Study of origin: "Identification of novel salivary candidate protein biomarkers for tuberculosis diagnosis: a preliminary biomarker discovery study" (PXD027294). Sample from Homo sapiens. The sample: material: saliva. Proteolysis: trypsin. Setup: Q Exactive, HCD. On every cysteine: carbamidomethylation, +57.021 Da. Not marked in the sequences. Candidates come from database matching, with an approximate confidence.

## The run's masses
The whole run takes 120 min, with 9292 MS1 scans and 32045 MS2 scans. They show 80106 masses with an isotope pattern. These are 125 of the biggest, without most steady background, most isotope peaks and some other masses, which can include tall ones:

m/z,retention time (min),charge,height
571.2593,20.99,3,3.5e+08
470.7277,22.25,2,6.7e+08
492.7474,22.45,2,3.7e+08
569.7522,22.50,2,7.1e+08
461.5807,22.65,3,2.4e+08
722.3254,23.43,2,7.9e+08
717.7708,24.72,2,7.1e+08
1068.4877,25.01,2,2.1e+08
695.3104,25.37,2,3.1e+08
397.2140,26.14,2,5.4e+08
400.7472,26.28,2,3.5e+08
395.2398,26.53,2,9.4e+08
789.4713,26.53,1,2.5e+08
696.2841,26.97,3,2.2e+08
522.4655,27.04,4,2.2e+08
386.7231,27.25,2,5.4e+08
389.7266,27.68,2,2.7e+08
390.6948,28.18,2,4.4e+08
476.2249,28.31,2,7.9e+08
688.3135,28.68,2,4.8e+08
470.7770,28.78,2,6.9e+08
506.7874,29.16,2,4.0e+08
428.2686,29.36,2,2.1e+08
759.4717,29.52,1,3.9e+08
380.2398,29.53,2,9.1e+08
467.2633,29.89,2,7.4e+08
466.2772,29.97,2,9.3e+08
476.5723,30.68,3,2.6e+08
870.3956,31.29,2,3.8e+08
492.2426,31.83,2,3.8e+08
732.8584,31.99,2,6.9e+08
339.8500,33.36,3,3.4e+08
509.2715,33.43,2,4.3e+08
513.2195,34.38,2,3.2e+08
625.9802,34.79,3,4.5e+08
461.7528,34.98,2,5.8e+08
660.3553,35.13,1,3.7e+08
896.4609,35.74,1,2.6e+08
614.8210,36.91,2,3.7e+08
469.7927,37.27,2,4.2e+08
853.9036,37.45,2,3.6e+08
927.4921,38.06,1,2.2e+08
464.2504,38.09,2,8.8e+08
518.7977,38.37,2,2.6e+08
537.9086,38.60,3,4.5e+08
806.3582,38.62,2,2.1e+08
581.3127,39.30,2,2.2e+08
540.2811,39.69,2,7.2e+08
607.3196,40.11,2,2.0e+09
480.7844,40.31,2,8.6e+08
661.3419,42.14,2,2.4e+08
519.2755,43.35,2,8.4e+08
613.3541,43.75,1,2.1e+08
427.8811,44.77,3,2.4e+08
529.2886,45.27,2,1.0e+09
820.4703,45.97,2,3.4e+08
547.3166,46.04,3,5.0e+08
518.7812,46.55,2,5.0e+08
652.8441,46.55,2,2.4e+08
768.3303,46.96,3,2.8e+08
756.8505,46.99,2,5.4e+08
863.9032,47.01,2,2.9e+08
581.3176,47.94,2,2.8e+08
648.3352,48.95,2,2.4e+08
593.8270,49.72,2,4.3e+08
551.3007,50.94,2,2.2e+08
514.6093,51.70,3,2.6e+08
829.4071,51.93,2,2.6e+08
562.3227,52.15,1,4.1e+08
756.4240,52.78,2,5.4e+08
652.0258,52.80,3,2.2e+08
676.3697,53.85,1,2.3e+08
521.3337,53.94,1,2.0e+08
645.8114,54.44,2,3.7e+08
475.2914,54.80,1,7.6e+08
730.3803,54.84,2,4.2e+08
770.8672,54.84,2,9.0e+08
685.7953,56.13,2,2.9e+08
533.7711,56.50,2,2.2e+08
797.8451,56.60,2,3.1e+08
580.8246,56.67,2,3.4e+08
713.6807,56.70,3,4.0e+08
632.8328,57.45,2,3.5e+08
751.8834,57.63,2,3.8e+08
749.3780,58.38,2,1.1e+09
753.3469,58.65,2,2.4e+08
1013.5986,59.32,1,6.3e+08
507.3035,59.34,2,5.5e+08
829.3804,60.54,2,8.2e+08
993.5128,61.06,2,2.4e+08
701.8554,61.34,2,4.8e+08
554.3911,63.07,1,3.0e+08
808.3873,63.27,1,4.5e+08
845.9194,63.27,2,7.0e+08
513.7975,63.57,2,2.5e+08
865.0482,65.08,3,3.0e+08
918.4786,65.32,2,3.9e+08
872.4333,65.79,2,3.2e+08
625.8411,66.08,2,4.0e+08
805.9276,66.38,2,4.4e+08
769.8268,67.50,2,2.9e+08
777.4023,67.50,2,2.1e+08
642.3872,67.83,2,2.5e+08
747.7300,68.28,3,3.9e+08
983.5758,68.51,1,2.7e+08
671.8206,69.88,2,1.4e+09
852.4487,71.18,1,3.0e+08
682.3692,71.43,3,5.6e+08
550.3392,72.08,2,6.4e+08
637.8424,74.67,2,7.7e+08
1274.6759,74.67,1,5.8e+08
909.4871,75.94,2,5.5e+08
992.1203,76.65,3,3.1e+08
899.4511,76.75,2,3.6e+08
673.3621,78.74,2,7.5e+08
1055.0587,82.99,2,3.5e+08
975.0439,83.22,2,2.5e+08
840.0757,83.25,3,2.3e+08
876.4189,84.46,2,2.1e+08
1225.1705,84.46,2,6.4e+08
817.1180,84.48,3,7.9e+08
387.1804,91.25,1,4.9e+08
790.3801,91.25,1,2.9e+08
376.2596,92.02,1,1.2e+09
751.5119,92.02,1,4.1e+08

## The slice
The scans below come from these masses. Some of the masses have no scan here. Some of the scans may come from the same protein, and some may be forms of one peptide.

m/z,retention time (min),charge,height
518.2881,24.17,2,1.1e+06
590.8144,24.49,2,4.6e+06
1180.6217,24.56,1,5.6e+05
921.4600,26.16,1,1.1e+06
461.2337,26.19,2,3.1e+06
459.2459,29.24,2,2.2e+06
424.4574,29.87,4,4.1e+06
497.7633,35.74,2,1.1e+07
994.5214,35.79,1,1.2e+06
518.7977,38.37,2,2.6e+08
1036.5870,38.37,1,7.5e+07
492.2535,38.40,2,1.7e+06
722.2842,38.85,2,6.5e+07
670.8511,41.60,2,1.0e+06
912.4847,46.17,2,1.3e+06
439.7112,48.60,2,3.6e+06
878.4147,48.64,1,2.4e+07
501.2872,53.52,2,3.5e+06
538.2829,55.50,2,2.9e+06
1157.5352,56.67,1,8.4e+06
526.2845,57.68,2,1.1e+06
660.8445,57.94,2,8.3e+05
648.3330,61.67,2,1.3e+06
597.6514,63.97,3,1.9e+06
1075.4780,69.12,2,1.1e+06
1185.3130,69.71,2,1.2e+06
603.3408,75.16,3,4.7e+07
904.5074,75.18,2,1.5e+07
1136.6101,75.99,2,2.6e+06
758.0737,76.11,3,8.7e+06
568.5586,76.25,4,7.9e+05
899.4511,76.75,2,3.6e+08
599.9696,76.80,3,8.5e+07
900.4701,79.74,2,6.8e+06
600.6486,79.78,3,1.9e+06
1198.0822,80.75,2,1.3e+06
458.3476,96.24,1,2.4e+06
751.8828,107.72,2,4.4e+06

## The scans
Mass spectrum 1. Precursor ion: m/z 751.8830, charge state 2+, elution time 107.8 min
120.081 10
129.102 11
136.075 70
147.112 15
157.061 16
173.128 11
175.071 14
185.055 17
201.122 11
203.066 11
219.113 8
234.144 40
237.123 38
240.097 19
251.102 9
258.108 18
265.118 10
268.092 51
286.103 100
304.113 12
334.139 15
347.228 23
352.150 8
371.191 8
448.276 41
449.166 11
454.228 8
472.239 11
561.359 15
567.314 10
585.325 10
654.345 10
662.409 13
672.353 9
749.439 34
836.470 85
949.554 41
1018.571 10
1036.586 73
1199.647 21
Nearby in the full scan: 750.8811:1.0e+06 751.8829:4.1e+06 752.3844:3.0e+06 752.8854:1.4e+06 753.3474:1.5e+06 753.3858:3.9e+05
Ions assigned:
| m/z | ion |
|---|---|
| 147.112 | y1 |
| 234.144 | y2 |
| 347.228 | y3 |
| 448.276 | y4 |
| 561.359 | y5 |
| 662.409 | y6 |
| 749.439 | y7 |
| 836.470 | y8 |
| 949.554 | y9 |
| 1036.586 | y10 |
| 1199.647 | y11 |
| 203.066 | b2 |
| 304.113 | b3 |
| 129.102 | y1-H2O |
| 1018.571 | y10-H2O |
| 185.055 | b2-H2O |
| 286.103 | b3-H2O |
| 449.166 | b4-H2O |
| 175.071 | a2 |
| 173.128 | internal SL-CO |
| 201.122 | internal SL |
| 237.123 | internal TY-CO |
| 251.102 | internal YS |
| 265.118 | internal TY |
| 334.139 | internal STY-H2O |
| 352.150 | internal STY |
| 136.075 | imm Y |
Plausible peptides: {"DSTYSLSSTLTLSK": "99%"}
Protein: Immunoglobulin kappa light chain (P0DOX7) (or a close relative)

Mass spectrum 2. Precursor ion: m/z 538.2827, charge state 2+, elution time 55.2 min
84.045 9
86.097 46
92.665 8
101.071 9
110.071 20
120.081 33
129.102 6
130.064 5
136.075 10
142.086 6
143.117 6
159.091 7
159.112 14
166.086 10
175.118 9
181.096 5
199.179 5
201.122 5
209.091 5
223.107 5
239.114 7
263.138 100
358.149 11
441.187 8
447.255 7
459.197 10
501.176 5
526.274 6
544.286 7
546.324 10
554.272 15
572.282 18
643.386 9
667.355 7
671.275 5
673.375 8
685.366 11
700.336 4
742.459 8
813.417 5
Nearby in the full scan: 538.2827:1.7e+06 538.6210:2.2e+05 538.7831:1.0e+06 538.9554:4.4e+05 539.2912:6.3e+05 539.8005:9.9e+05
Ions assigned:
| m/z | ion |
|---|---|
| 166.086 | y1 |
| 263.138 | y2 |
| 358.149 | b3 |
| 459.197 | b4 |
| 572.282 | b5 |
| 685.366 | b6 |
| 813.417 | b7 |
| 441.187 | b4-H2O |
| 554.272 | b5-H2O |
| 667.355 | b6-H2O |
| 544.286 | a5 |
| 239.114 | internal HT |
| 84.045 | imm Q-NH3 |
| 86.097 | imm L/I |
| 101.071 | imm Q |
| 110.071 | imm H |
| 120.081 | imm F |
| 136.075 | imm Y |
Plausible peptides: {"YGHTLIQPF": "99%"}
Protein: Myeloperoxidase (MPO, P05164)

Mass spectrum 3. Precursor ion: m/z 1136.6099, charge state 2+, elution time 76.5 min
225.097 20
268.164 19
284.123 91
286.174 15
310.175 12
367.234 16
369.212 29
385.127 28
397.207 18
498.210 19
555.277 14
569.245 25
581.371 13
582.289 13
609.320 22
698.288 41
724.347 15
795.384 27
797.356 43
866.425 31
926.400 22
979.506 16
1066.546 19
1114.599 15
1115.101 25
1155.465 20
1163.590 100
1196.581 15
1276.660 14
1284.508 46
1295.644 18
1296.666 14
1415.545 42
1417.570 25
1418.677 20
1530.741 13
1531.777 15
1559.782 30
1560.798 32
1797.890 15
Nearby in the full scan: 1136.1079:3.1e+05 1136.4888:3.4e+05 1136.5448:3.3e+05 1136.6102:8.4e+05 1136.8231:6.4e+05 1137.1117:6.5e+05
Ions assigned:
| m/z | ion |
|---|---|
| 310.175 | y2 |
| 1196.581 | y9 |
| 286.174 | b3 |
| 268.164 | b3-H2O |
| 367.234 | b4-H2O |
| 581.371 | b6-H2O |
Plausible peptides: {"VVSVLTVLHQDWLNGKE(co2)YK": "35%"}
Protein: Immunoglobulin gamma-1 heavy chain (P0DOX5) (or a close relative), if the peptide is right

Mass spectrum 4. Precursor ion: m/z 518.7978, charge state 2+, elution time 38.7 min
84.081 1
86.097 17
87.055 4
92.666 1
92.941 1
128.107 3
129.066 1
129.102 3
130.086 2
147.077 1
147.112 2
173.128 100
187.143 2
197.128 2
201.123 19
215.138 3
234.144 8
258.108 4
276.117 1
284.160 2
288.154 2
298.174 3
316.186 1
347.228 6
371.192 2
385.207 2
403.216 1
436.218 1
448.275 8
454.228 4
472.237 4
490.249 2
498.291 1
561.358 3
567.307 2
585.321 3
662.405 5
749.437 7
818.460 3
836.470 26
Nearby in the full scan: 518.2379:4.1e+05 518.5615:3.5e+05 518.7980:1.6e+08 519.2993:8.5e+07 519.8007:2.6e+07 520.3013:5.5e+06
Compared with scan 1, this peptide measures about 466.17 Da lighter. The peaks in common include that scan's y1, y2, y3, y4, y5, y6, y7 and y8.
Ions assigned:
| m/z | ion |
|---|---|
| 147.112 | y1 |
| 234.144 | y2 |
| 347.228 | y3 |
| 448.275 | y4 |
| 561.358 | y5 |
| 662.405 | y6 |
| 749.437 | y7 |
| 836.470 | y8 |
| 201.123 | b2 |
| 288.154 | b3 |
| 129.102 | y1-H2O |
| 130.086 | y1-NH3 |
| 818.460 | y8-H2O |
| 173.128 | a2 |
| 187.143 | internal TL-CO |
| 197.128 | internal TL-H2O |
| 215.138 | internal TL |
| 258.108 | internal SST-H2O |
| 276.117 | internal SST |
| 298.174 | internal TLT-H2O |
| 316.186 | internal TLT |
| 403.216 | internal STLT |
| 84.081 | imm K-NH3 |
| 86.097 | imm L/I |
Plausible peptides: {"SLSSTLTLSK": "99%"}
Protein: Immunoglobulin kappa light chain (P0DOX7) (or a close relative)

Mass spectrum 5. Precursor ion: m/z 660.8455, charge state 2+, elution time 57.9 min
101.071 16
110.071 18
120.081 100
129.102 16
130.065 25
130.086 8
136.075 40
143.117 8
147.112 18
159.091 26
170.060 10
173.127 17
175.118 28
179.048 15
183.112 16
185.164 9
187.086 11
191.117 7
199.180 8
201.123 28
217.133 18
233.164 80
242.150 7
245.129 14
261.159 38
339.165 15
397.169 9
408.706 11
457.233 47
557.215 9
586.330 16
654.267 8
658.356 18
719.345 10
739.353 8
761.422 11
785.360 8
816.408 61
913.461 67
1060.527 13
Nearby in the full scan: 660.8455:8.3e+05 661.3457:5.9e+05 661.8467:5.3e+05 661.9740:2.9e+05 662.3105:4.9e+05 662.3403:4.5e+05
Ions assigned:
| m/z | ion |
|---|---|
| 147.112 | y1 |
| 816.408 | y7 |
| 408.706 | y7²⁺ |
| 913.461 | y8 |
| 457.233 | y8²⁺ |
| 1060.527 | y9 |
| 261.159 | b2 |
| 129.102 | y1-H2O |
| 130.086 | y1-NH3 |
| 233.164 | a2 |
| 217.133 | internal FP-CO |
| 242.150 | internal QL |
| 245.129 | internal FP |
| 397.169 | internal PPSD |
| 557.215 | internal PSDEQ |
| 654.267 | internal PPSDEQ |
| 101.071 | imm Q |
| 120.081 | imm F |
Plausible peptides: {"FIFPPSDEQLK": "99%"}
Protein: Immunoglobulin kappa light chain (P0DOX7) (or a close relative)

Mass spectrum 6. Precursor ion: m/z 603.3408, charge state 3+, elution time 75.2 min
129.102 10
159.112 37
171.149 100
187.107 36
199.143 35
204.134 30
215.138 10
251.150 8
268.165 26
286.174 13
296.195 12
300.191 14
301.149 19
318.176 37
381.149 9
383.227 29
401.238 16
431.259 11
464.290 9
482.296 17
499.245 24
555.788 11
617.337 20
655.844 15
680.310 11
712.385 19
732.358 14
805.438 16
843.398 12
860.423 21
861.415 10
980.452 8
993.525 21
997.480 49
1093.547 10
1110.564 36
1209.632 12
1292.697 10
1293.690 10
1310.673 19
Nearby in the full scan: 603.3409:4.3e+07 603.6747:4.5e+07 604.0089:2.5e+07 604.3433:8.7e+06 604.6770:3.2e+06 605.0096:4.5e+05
Ions assigned:
| m/z | ion |
|---|---|
| 204.134 | y2 |
| 318.176 | y3 |
| 431.259 | y4 |
| 617.337 | y5 |
| 732.358 | y6 |
| 860.423 | y7 |
| 997.480 | y8 |
| 499.245 | y8²⁺ |
| 1110.564 | y9 |
| 555.788 | y9²⁺ |
| 1209.632 | y10 |
| 1310.673 | y11 |
| 655.844 | y11²⁺ |
| 712.385 | y12²⁺ |
| 805.438 | y14²⁺ |
| 199.143 | b2 |
| 286.174 | b3 |
| 129.102 | y1-H2O |
| 187.107 | y2-NH3 |
| 301.149 | y3-NH3 |
| 843.398 | y7-NH3 |
| 980.452 | y8-NH3 |
| 1093.547 | y9-NH3 |
| 268.165 | b3-H2O |
| 171.149 | a2 |
| 215.138 | internal LT |
| 251.150 | internal LH |
| 300.191 | internal SVL |
| 381.149 | internal HQD |
| 401.238 | internal SVLT |
Plausible peptides: {"VVSVLTVLHQDWLNGK": "99%"}
Protein: Immunoglobulin gamma-1 heavy chain (P0DOX5) (or a close relative)

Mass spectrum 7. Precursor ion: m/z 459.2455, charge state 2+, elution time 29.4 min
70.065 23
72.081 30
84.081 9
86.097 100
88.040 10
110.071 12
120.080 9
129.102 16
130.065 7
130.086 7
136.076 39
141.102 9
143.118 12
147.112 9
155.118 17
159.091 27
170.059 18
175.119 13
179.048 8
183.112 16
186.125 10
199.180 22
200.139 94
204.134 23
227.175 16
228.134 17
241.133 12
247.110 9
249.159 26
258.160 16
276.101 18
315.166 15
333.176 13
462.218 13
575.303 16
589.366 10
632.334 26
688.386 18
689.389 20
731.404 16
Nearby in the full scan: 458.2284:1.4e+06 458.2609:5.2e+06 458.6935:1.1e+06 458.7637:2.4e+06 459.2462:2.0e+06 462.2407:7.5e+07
Ions assigned:
| m/z | ion |
|---|---|
| 175.119 | y1 |
| 632.334 | y5 |
| 731.404 | y6 |
| 258.160 | a2 |
| 72.081 | imm V |
| 86.097 | imm L/I |
| 159.091 | imm W |
Plausible peptides: {"WVNETLR": "55%"}
Protein: Plastin-2 (LCP1, P13796), if the peptide is right

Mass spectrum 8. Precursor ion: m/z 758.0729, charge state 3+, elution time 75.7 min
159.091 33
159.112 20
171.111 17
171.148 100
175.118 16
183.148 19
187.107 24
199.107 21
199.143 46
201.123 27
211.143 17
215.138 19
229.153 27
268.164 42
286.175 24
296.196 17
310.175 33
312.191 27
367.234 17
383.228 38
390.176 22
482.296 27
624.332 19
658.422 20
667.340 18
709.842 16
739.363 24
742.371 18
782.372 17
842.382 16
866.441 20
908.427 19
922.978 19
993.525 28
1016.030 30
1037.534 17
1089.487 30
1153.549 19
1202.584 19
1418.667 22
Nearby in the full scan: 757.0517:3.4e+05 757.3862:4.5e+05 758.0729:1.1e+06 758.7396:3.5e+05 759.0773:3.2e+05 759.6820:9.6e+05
Ions assigned:
| m/z | ion |
|---|---|
| 310.175 | y2 |
| 782.372 | y6 |
| 1037.534 | y17²⁺ |
| 199.143 | b2 |
| 286.175 | b3 |
| 268.164 | b3-H2O |
| 367.234 | b4-H2O |
| 171.148 | a2 |
| 159.091 | imm W |
Plausible peptides: {"VVSVLTVLHQDWLNGKE(co2)YK": "25%"}
Protein: Immunoglobulin gamma-1 heavy chain (P0DOX5) (or a close relative), if the peptide is right

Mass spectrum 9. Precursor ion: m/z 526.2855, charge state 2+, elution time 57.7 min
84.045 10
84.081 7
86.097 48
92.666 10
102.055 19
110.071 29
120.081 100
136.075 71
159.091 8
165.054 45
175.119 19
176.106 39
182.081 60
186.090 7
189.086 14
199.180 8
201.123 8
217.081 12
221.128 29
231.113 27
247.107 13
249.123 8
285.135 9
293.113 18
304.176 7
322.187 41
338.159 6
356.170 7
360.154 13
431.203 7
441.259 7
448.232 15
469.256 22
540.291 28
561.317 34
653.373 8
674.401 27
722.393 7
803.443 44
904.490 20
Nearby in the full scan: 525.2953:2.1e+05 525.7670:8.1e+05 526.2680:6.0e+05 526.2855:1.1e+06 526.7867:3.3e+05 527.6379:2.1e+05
Ions assigned:
| m/z | ion |
|---|---|
| 175.119 | y1 |
| 448.232 | y3 |
| 561.317 | y4 |
| 674.401 | y5 |
| 803.443 | y6 |
| 904.490 | y7 |
| 249.123 | b2 |
| 431.203 | y3-NH3 |
| 231.113 | b2-H2O |
| 360.154 | b3-H2O |
| 221.128 | a2 |
| 84.045 | imm E-H2O |
| 86.097 | imm L/I |
| 102.055 | imm E |
| 120.081 | imm F |
Plausible peptides: {"FTEILCLR": "99%"}
Protein: Annexin A3 (ANXA3, P12429)

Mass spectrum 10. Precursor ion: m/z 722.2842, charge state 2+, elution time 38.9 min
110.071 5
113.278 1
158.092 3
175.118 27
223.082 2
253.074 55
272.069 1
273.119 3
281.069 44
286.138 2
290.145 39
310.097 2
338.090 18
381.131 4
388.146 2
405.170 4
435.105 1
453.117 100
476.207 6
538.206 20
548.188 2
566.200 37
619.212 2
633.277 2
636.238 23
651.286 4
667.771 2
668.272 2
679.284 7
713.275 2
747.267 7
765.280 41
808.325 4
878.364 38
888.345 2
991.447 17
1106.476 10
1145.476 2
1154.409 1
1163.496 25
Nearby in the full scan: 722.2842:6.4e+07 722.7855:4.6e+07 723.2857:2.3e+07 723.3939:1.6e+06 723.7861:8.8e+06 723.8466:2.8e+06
Ions assigned: no ion series assigned
Plausible peptides: none found

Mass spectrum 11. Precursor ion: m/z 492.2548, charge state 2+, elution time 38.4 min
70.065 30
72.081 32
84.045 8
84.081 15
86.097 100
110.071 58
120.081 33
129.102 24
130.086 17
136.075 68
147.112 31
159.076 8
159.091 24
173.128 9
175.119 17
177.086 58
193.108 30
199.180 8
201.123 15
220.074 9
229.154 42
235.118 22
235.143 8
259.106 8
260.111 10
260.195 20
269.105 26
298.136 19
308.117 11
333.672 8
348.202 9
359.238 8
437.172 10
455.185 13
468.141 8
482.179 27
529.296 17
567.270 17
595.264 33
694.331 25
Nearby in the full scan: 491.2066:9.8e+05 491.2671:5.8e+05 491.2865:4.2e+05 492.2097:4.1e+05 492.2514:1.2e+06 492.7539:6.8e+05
Ions assigned:
| m/z | ion |
|---|---|
| 177.086 | y2 |
| 482.179 | b4 |
| 595.264 | b5 |
| 298.136 | b5²⁺ |
| 694.331 | b6 |
| 159.076 | y2-H2O |
| 220.074 | a2 |
| 567.270 | a5 |
| 173.128 | internal LS-CO |
| 201.123 | internal LS |
| 235.118 | internal PH |
| 348.202 | internal PHL |
| 70.065 | imm P |
| 72.081 | imm V |
| 86.097 | imm L/I |
| 110.071 | imm H |
Plausible peptides: {"CSPHLVLSA": "95%"}
Protein: Hemopexin (HPX, P02790)

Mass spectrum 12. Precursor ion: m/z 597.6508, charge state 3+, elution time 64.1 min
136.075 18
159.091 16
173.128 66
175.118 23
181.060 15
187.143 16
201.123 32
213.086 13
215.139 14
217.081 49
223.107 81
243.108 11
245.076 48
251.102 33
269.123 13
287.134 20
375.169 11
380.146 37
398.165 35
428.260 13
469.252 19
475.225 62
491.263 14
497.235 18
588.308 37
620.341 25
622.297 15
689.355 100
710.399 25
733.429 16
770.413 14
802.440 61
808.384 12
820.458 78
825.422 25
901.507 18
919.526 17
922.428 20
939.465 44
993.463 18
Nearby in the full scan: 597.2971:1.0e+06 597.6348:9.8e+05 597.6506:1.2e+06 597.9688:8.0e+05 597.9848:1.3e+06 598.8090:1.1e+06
Ions assigned:
| m/z | ion |
|---|---|
| 620.341 | y5 |
| 733.429 | y6 |
| 820.458 | y7 |
| 919.526 | y8 |
| 245.076 | b2 |
| 802.440 | y7-H2O |
| 217.081 | a2 |
| 375.169 | internal LTC |
Plausible peptides: {"DELTK(carb)NQVSLTCLVK": "40%"}
Protein: Immunoglobulin gamma-1 heavy chain (P0DOX5) (or a close relative), if the peptide is right

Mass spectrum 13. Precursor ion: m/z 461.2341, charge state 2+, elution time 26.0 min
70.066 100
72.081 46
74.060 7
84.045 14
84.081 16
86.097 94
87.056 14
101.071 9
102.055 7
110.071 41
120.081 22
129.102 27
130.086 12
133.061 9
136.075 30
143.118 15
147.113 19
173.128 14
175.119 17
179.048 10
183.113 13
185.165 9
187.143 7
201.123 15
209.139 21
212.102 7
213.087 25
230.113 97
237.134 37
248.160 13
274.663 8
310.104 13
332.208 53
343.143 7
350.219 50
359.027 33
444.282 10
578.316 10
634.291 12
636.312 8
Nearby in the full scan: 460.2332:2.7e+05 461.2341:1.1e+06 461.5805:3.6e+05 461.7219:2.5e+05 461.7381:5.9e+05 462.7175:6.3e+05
Ions assigned:
| m/z | ion |
|---|---|
| 133.061 | y1 |
| 230.113 | y2 |
| 237.134 | b2 |
| 350.219 | b3 |
| 578.316 | b5 |
| 212.102 | y2-H2O |
| 213.087 | y2-NH3 |
| 332.208 | b3-H2O |
| 209.139 | a2 |
| 343.143 | internal PMN |
| 70.066 | imm P |
| 72.081 | imm V |
| 86.097 | imm L/I |
| 87.056 | imm N |
| 110.071 | imm H |
Plausible peptides: {"HVIPMNPN": "98%"}
Protein: Plastin-2 (LCP1, P13796) (or a close relative)

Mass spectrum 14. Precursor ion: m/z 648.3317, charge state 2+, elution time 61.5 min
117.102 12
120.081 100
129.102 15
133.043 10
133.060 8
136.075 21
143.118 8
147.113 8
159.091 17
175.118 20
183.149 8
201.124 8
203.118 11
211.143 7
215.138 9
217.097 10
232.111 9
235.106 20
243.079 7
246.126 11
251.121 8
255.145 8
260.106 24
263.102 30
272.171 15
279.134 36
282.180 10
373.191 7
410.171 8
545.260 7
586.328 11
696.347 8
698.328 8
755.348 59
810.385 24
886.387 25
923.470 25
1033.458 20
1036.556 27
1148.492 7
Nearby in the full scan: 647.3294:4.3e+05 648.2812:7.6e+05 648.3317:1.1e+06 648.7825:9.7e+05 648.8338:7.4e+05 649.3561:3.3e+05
Ions assigned:
| m/z | ion |
|---|---|
| 175.118 | y1 |
| 272.171 | y2 |
| 696.347 | y5 |
| 810.385 | y6 |
| 923.470 | y7 |
| 1036.556 | y8 |
| 260.106 | b2 |
| 373.191 | b3 |
| 255.145 | y2-NH3 |
| 232.111 | a2 |
| 120.081 | imm F |
| 133.043 | imm C(cam) |
| 136.075 | imm Y |
Plausible peptides: {"VCLLNNFYPR": "99%"}
Protein: Immunoglobulin kappa light chain (P0DOX7) (or a close relative)

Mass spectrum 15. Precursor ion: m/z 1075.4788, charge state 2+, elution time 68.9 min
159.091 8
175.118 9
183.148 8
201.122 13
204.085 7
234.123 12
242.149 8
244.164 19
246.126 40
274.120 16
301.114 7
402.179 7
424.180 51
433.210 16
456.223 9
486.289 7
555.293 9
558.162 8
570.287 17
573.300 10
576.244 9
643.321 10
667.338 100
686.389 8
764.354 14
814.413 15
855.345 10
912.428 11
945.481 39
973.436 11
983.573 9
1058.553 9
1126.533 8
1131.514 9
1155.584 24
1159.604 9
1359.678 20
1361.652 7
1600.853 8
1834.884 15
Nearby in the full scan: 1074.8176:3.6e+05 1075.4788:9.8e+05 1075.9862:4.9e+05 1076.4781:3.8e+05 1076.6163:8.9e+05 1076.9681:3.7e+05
Ions assigned:
| m/z | ion |
|---|---|
| 244.164 | y2 |
| 570.287 | y5 |
| 667.338 | y6 |
| 814.413 | y7 |
| 1155.584 | y10 |
| 274.120 | b2 |
| 402.179 | b3 |
| 643.321 | y11-NH3²⁺ |
| 246.126 | a2 |
| 242.149 | internal IQ |
| 301.114 | internal QGD |
| 424.180 | internal PPND |
| 456.223 | internal FPPN |
Plausible peptides: {"CIQGDNCFPIMFPPNDPK": "90%"}
Protein: Lactoperoxidase (LPO, P22079)

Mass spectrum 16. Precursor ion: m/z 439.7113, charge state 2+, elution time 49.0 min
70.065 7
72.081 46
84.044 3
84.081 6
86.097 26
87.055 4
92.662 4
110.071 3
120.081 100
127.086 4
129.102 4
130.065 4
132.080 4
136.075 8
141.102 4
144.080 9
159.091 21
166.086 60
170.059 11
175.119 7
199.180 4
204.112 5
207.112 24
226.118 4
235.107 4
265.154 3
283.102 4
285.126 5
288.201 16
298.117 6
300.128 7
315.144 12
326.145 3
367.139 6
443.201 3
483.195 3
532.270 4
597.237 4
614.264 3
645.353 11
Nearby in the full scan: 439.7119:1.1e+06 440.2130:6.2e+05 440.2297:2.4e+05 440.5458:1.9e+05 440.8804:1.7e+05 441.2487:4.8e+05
Ions assigned:
| m/z | ion |
|---|---|
| 166.086 | y1 |
| 265.154 | y2 |
| 315.144 | b2 |
| 443.201 | b3 |
| 614.264 | b5 |
| 298.117 | b2-NH3 |
| 483.195 | b4-NH3 |
| 597.237 | b5-NH3 |
| 300.128 | internal QGN |
| 72.081 | imm V |
| 84.044 | imm Q-NH3 |
| 87.055 | imm N |
| 120.081 | imm F |
| 159.091 | imm W |
Plausible peptides: {"WQQGNVF": "90%"}
Protein: Immunoglobulin gamma-1 heavy chain (P0DOX5) (or a close relative)

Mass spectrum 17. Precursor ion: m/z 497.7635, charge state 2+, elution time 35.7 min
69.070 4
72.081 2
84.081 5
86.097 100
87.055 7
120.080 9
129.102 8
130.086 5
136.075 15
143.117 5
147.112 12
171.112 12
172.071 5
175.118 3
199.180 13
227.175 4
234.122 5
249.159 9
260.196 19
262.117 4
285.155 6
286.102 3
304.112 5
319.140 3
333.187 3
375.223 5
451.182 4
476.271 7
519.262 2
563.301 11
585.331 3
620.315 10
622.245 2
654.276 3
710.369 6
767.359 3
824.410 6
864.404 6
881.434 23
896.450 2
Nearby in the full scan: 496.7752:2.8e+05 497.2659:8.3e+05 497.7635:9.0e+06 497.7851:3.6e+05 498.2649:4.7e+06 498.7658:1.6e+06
Ions assigned:
| m/z | ion |
|---|---|
| 147.112 | y1 |
| 260.196 | y2 |
| 375.223 | y3 |
| 476.271 | y4 |
| 563.301 | y5 |
| 710.369 | y6 |
| 824.410 | y7 |
| 881.434 | y8 |
| 171.112 | b2 |
| 285.155 | b3 |
| 129.102 | y1-H2O |
| 130.086 | y1-NH3 |
| 864.404 | y8-NH3 |
| 143.117 | a2 |
| 172.071 | internal GN |
| 234.122 | internal NF-CO |
| 262.117 | internal NF |
| 286.102 | internal STD-H2O |
| 304.112 | internal STD |
| 319.140 | internal GNF |
| 451.182 | internal FSTD |
| 84.081 | imm K-NH3 |
| 86.097 | imm L/I |
| 87.055 | imm N |
| 120.080 | imm F |
Plausible peptides: {"IGNFSTDIK": "99%"}
Protein: Plastin-2 (LCP1, P13796)

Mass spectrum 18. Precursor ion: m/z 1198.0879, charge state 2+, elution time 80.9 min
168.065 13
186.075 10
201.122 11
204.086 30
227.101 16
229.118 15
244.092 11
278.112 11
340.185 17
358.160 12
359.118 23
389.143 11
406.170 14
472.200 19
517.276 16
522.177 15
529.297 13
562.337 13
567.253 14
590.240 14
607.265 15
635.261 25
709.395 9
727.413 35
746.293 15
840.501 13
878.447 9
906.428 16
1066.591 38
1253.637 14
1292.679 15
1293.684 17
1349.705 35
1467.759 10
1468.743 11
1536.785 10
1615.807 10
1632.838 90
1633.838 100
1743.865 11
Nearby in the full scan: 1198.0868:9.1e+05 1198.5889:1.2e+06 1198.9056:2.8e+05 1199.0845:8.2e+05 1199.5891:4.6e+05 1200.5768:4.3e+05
Ions assigned:
| m/z | ion |
|---|---|
| 517.276 | y4 |
| 727.413 | y6 |
| 840.501 | y7 |
| 1066.591 | y9 |
| 1292.679 | y11 |
| 1349.705 | y12 |
| 1632.838 | y14 |
| 229.118 | b2 |
| 358.160 | b3 |
| 472.200 | b4 |
| 635.261 | b5 |
| 709.395 | y6-H2O |
| 1743.865 | y15-NH3 |
| 746.293 | b6-NH3 |
| 201.122 | a2 |
| 227.101 | internal PE |
| 244.092 | internal EN |
| 278.112 | internal NY |
| 340.185 | internal PEL |
| 359.118 | internal DEN |
| 406.170 | internal NYQ |
| 562.337 | internal PLHTL |
| 567.253 | internal PWGPE |
| 1293.684 | y11 13C |
| 1633.838 | y14 13C |
Plausible peptides: {"LDENYQPWGPEPELPLHTLF": "99%"}
Protein: Lactoperoxidase (LPO, P22079)

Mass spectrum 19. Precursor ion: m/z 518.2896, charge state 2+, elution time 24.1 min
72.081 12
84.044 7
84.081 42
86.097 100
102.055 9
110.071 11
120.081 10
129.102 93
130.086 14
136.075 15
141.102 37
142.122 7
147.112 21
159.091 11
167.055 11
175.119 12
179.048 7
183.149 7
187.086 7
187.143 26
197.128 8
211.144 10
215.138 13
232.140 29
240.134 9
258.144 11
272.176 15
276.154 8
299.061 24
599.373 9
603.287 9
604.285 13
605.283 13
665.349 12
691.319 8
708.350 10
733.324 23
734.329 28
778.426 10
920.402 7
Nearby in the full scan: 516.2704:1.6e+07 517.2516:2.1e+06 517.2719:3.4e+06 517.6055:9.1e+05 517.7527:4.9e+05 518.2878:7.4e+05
Ions assigned:
| m/z | ion |
|---|---|
| 147.112 | y1 |
| 665.349 | y6 |
| 778.426 | y7 |
| 258.144 | b2 |
| 130.086 | y1-NH3 |
| 240.134 | b2-H2O |
| 129.102 | a1 |
| 84.081 | imm K-NH3 |
| 86.097 | imm L/I |
Plausible peptides: {"(carb)-LTISKDTSK": "30%", "LTISK(carb)DTSK": "5%"}
The peaks do not settle the modification site.
Protein: Immunoglobulin heavy variable 2-70D (IGHV2-70D, A0A0C4DH43) (or a close relative), if the peptide is right

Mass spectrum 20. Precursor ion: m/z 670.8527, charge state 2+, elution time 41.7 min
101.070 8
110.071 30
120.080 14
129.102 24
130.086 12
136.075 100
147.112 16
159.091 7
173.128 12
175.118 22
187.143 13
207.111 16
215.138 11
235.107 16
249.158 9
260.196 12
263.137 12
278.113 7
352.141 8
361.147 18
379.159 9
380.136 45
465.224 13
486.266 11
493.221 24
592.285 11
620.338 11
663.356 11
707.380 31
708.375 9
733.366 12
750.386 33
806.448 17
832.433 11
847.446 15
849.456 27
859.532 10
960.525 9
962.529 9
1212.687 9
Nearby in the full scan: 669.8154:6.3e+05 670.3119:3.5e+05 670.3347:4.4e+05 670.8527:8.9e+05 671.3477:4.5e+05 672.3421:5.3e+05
Ions assigned:
| m/z | ion |
|---|---|
| 175.118 | y1 |
| 663.356 | y5 |
| 750.386 | y6 |
| 849.456 | y7 |
| 962.529 | y8 |
| 278.113 | b3 |
| 379.159 | b4 |
| 733.366 | y6-NH3 |
| 832.433 | y7-NH3 |
| 361.147 | b4-H2O |
| 136.075 | imm Y |
Plausible peptides: {"GGYTLVSGYPK(carb)R": "80%"}
Protein: Hemopexin (HPX, P02790), if the peptide is right

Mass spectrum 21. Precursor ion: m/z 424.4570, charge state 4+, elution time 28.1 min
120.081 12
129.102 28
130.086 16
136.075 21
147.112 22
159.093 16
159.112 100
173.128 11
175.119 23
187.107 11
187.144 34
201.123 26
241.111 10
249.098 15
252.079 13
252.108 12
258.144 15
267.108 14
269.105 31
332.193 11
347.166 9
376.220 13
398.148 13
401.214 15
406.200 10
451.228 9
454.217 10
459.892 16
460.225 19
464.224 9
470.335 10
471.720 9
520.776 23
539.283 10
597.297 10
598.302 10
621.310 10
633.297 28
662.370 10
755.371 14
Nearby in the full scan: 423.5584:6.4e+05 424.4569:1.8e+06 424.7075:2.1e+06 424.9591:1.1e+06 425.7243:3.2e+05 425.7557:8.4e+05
Ions assigned:
| m/z | ion |
|---|---|
| 147.112 | y1 |
| 376.220 | y3 |
| 539.283 | y4 |
| 464.224 | y7²⁺ |
| 520.776 | y8²⁺ |
| 459.892 | y11³⁺ |
| 187.107 | b2 |
| 129.102 | y1-H2O |
| 130.086 | y1-NH3 |
| 258.144 | y2-NH3 |
| 159.112 | a2 |
| 398.148 | internal MHE |
| 451.228 | internal HEAL |
| 136.075 | imm Y |
| 460.225 | y11³⁺ 13C |
Plausible peptides: {"SVMHEALHNHYTQK": "99%"}
Protein: Immunoglobulin gamma-1 heavy chain (P0DOX5) (or a close relative)

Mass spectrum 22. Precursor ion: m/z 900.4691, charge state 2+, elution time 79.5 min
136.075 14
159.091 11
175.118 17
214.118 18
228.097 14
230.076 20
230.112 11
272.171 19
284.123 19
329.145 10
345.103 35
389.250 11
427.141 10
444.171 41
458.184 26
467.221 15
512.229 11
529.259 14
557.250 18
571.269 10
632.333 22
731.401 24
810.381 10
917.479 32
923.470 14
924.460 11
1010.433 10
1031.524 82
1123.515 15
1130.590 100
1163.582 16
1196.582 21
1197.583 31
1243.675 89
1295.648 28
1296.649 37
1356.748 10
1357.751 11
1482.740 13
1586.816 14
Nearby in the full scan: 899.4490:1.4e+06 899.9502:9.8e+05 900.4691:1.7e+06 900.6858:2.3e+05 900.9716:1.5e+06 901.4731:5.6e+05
Ions assigned:
| m/z | ion |
|---|---|
| 175.118 | y1 |
| 389.250 | y3 |
| 632.333 | y5 |
| 731.401 | y6 |
| 917.479 | y7 |
| 1031.524 | y8 |
| 1130.590 | y9 |
| 1243.675 | y10 |
| 1356.748 | y11 |
| 1586.816 | y13 |
| 214.118 | b2 |
| 329.145 | b3 |
| 444.171 | b4 |
| 557.250 | b5 |
| 427.141 | b4-NH3 |
| 529.259 | a5 |
| 230.076 | internal ND |
| 345.103 | internal NDD |
| 458.184 | internal NDDI |
| 159.091 | imm W |
| 1357.751 | y11 13C |
Plausible peptides: {"VNDDIIVNWVNETLR": "99%"}
Protein: Plastin-2 (LCP1, P13796)
Likely co-fragmented peptide: SGTASVVCLLNNFYPR (2+), giving y2 272.171, y6 810.381, y7 923.470, y9 1196.582, y10 1295.648

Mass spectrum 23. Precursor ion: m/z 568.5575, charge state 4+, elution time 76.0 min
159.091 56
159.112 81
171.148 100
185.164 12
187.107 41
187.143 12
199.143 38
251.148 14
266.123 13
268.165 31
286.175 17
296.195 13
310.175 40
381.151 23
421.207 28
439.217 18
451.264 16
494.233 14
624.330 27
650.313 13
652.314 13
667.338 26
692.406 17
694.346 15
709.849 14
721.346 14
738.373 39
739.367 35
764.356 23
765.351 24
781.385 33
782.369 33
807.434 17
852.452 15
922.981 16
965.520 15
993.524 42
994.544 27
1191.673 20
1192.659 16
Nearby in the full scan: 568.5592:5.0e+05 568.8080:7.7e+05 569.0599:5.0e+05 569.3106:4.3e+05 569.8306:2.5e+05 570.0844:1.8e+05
Ions assigned:
| m/z | ion |
|---|---|
| 310.175 | y2 |
| 439.217 | y3 |
| 667.338 | y5 |
| 781.385 | y6 |
| 993.524 | y16²⁺ |
| 199.143 | b2 |
| 286.175 | b3 |
| 1191.673 | b11 |
| 421.207 | y3-H2O |
| 650.313 | y5-NH3 |
| 764.356 | y6-NH3 |
| 268.165 | b3-H2O |
| 171.148 | a2 |
| 159.112 | internal VS-CO |
| 187.107 | internal VS |
| 251.148 | internal LH |
| 266.123 | internal HQ |
| 381.151 | internal HQD |
| 451.264 | internal TVLH |
| 494.233 | internal LHQD |
| 159.091 | imm W |
Plausible peptides: {"VVSVLTVLHQDWLNGK(carb)EYK": "40%"}
Protein: Immunoglobulin gamma-1 heavy chain (P0DOX5) (or a close relative), if the peptide is right

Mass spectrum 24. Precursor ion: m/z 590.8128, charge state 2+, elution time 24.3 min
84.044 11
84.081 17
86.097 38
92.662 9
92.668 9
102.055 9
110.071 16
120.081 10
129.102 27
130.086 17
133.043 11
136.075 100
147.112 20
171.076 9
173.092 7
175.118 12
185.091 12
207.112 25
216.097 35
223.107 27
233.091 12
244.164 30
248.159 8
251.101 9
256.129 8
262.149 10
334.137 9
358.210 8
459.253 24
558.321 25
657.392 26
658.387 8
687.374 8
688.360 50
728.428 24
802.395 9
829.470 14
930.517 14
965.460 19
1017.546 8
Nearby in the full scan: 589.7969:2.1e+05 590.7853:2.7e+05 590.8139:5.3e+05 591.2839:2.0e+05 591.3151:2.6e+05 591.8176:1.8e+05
Ions assigned:
| m/z | ion |
|---|---|
| 147.112 | y1 |
| 244.164 | y2 |
| 358.210 | y3 |
| 459.253 | y4 |
| 558.321 | y5 |
| 657.392 | y6 |
| 728.428 | y7 |
| 829.470 | y8 |
| 930.517 | y9 |
| 1017.546 | y10 |
| 251.101 | b2 |
| 129.102 | y1-H2O |
| 130.086 | y1-NH3 |
| 233.091 | b2-H2O |
| 334.137 | b3-H2O |
| 223.107 | a2 |
| 173.092 | internal TA |
| 216.097 | internal TN |
| 84.081 | imm K-NH3 |
| 136.075 | imm Y |
Plausible peptides: {"YSTTAVVTNPK": "99%"}
Protein: Transthyretin (TTR, P02766)

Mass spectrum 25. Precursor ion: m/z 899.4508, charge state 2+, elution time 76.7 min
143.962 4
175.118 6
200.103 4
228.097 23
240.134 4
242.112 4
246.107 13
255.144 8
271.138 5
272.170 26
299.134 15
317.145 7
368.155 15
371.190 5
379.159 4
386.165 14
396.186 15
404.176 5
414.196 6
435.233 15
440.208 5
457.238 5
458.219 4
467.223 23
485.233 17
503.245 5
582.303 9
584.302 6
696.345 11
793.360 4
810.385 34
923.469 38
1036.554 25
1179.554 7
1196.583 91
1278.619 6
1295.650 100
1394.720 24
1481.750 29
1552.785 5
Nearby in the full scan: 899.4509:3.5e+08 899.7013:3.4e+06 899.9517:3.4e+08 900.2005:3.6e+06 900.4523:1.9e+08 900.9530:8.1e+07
Compared with scan 14, the neutral mass is about 502.24 Da heavier. The peaks in common include scan 14's y1, y2, y5, y6, y7 and y8.
Ions assigned:
| m/z | ion |
|---|---|
| 175.118 | y1 |
| 272.170 | y2 |
| 435.233 | y3 |
| 582.303 | y4 |
| 696.345 | y5 |
| 810.385 | y6 |
| 923.469 | y7 |
| 1036.554 | y8 |
| 1196.583 | y9 |
| 1295.650 | y10 |
| 1394.720 | y11 |
| 1481.750 | y12 |
| 1552.785 | y13 |
| 246.107 | b3 |
| 317.145 | b4 |
| 404.176 | b5 |
| 503.245 | b6 |
| 255.144 | y2-NH3 |
| 793.360 | y6-NH3 |
| 1179.554 | y9-NH3 |
| 1278.619 | y10-NH3 |
| 228.097 | b3-H2O |
| 299.134 | b4-H2O |
| 386.165 | b5-H2O |
| 485.233 | b6-H2O |
| 584.302 | b7-H2O |
Plausible peptides: {"SGTASVVCLLNNFYPR": "99%"}
Protein: Immunoglobulin kappa light chain (P0DOX7) (or a close relative)

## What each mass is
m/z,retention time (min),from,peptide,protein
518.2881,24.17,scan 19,(carb)-LTISKDTSK (only a guess),"IGHV2-70D (or a close relative), if the peptide is right"
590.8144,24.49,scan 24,YSTTAVVTNPK,TTR
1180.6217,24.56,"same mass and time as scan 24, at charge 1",YSTTAVVTNPK,TTR
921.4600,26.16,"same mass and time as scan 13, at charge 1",HVIPMNPN,LCP1 (or a close relative)
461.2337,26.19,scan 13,HVIPMNPN,LCP1 (or a close relative)
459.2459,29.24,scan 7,WVNETLR (uncertain),"LCP1, if the peptide is right"
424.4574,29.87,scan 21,SVMHEALHNHYTQK,Immunoglobulin gamma-1 heavy chain (P0DOX5) (or a close relative)
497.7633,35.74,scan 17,IGNFSTDIK,LCP1
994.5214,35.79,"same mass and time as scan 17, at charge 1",IGNFSTDIK,LCP1
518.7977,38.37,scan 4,SLSSTLTLSK,Immunoglobulin kappa light chain (P0DOX7) (or a close relative)
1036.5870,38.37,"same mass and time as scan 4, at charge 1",SLSSTLTLSK,Immunoglobulin kappa light chain (P0DOX7) (or a close relative)
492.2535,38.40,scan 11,CSPHLVLSA,HPX
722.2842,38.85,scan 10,unknown,-
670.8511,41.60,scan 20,GGYTLVSGYPK(carb)R (uncertain),"HPX, if the peptide is right"
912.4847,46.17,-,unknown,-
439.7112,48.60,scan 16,WQQGNVF,Immunoglobulin gamma-1 heavy chain (P0DOX5) (or a close relative)
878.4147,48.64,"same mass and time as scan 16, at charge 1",WQQGNVF,Immunoglobulin gamma-1 heavy chain (P0DOX5) (or a close relative)
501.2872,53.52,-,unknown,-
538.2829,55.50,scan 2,YGHTLIQPF,MPO
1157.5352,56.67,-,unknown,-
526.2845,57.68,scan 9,FTEILCLR,ANXA3
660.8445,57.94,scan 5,FIFPPSDEQLK,Immunoglobulin kappa light chain (P0DOX7) (or a close relative)
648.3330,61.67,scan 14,VCLLNNFYPR,Immunoglobulin kappa light chain (P0DOX7) (or a close relative)
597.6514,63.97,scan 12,DELTK(carb)NQVSLTCLVK (only a guess),"Immunoglobulin gamma-1 heavy chain (P0DOX5) (or a close relative), if the peptide is right"
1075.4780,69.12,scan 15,CIQGDNCFPIMFPPNDPK,LPO
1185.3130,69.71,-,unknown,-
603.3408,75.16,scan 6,VVSVLTVLHQDWLNGK,Immunoglobulin gamma-1 heavy chain (P0DOX5) (or a close relative)
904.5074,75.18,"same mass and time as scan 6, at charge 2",VVSVLTVLHQDWLNGK,Immunoglobulin gamma-1 heavy chain (P0DOX5) (or a close relative)
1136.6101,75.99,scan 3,VVSVLTVLHQDWLNGKE(co2)YK (only a guess),"Immunoglobulin gamma-1 heavy chain (P0DOX5) (or a close relative), if the peptide is right"
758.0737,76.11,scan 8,VVSVLTVLHQDWLNGKE(co2)YK (only a guess),"Immunoglobulin gamma-1 heavy chain (P0DOX5) (or a close relative), if the peptide is right"
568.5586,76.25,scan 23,VVSVLTVLHQDWLNGK(carb)EYK (only a guess),"Immunoglobulin gamma-1 heavy chain (P0DOX5) (or a close relative), if the peptide is right"
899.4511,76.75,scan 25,SGTASVVCLLNNFYPR,Immunoglobulin kappa light chain (P0DOX7) (or a close relative)
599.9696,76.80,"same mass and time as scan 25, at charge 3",SGTASVVCLLNNFYPR,Immunoglobulin kappa light chain (P0DOX7) (or a close relative)
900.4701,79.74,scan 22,VNDDIIVNWVNETLR,LCP1
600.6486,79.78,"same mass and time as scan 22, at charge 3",VNDDIIVNWVNETLR,LCP1
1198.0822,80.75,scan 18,LDENYQPWGPEPELPLHTLF,LPO
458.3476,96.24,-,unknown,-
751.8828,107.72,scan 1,DSTYSLSSTLTLSK,Immunoglobulin kappa light chain (P0DOX7) (or a close relative)

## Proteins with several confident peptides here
- Scans 1, 4, 5, 14 and 25: 5 peptides of Immunoglobulin kappa light chain (P0DOX7). These scans cover residues 116-142 and 170-183 of its 214 residues. Each could also come from a close relative.
- Scans 6, 16 and 21: 3 peptides of Immunoglobulin gamma-1 heavy chain (P0DOX5). These scans cover residues 304-319, 419-425 and 428-441 of its 449 residues. Each could also come from a close relative. Scans 3, 8, 12 and 23 may belong here too.
- Scans 13, 17 and 22: 3 peptides of Plastin-2 (LCP1, P13796). These scans cover residues 142-149, 286-294 and 516-530 of its 627 residues. 1 of the peptides could also come from a close relative. Scan 7 may belong here too.
- Scans 15 and 18: 2 peptides of Lactoperoxidase (LPO, P22079). These scans cover residues 250-267 and 478-497 of its 712 residues.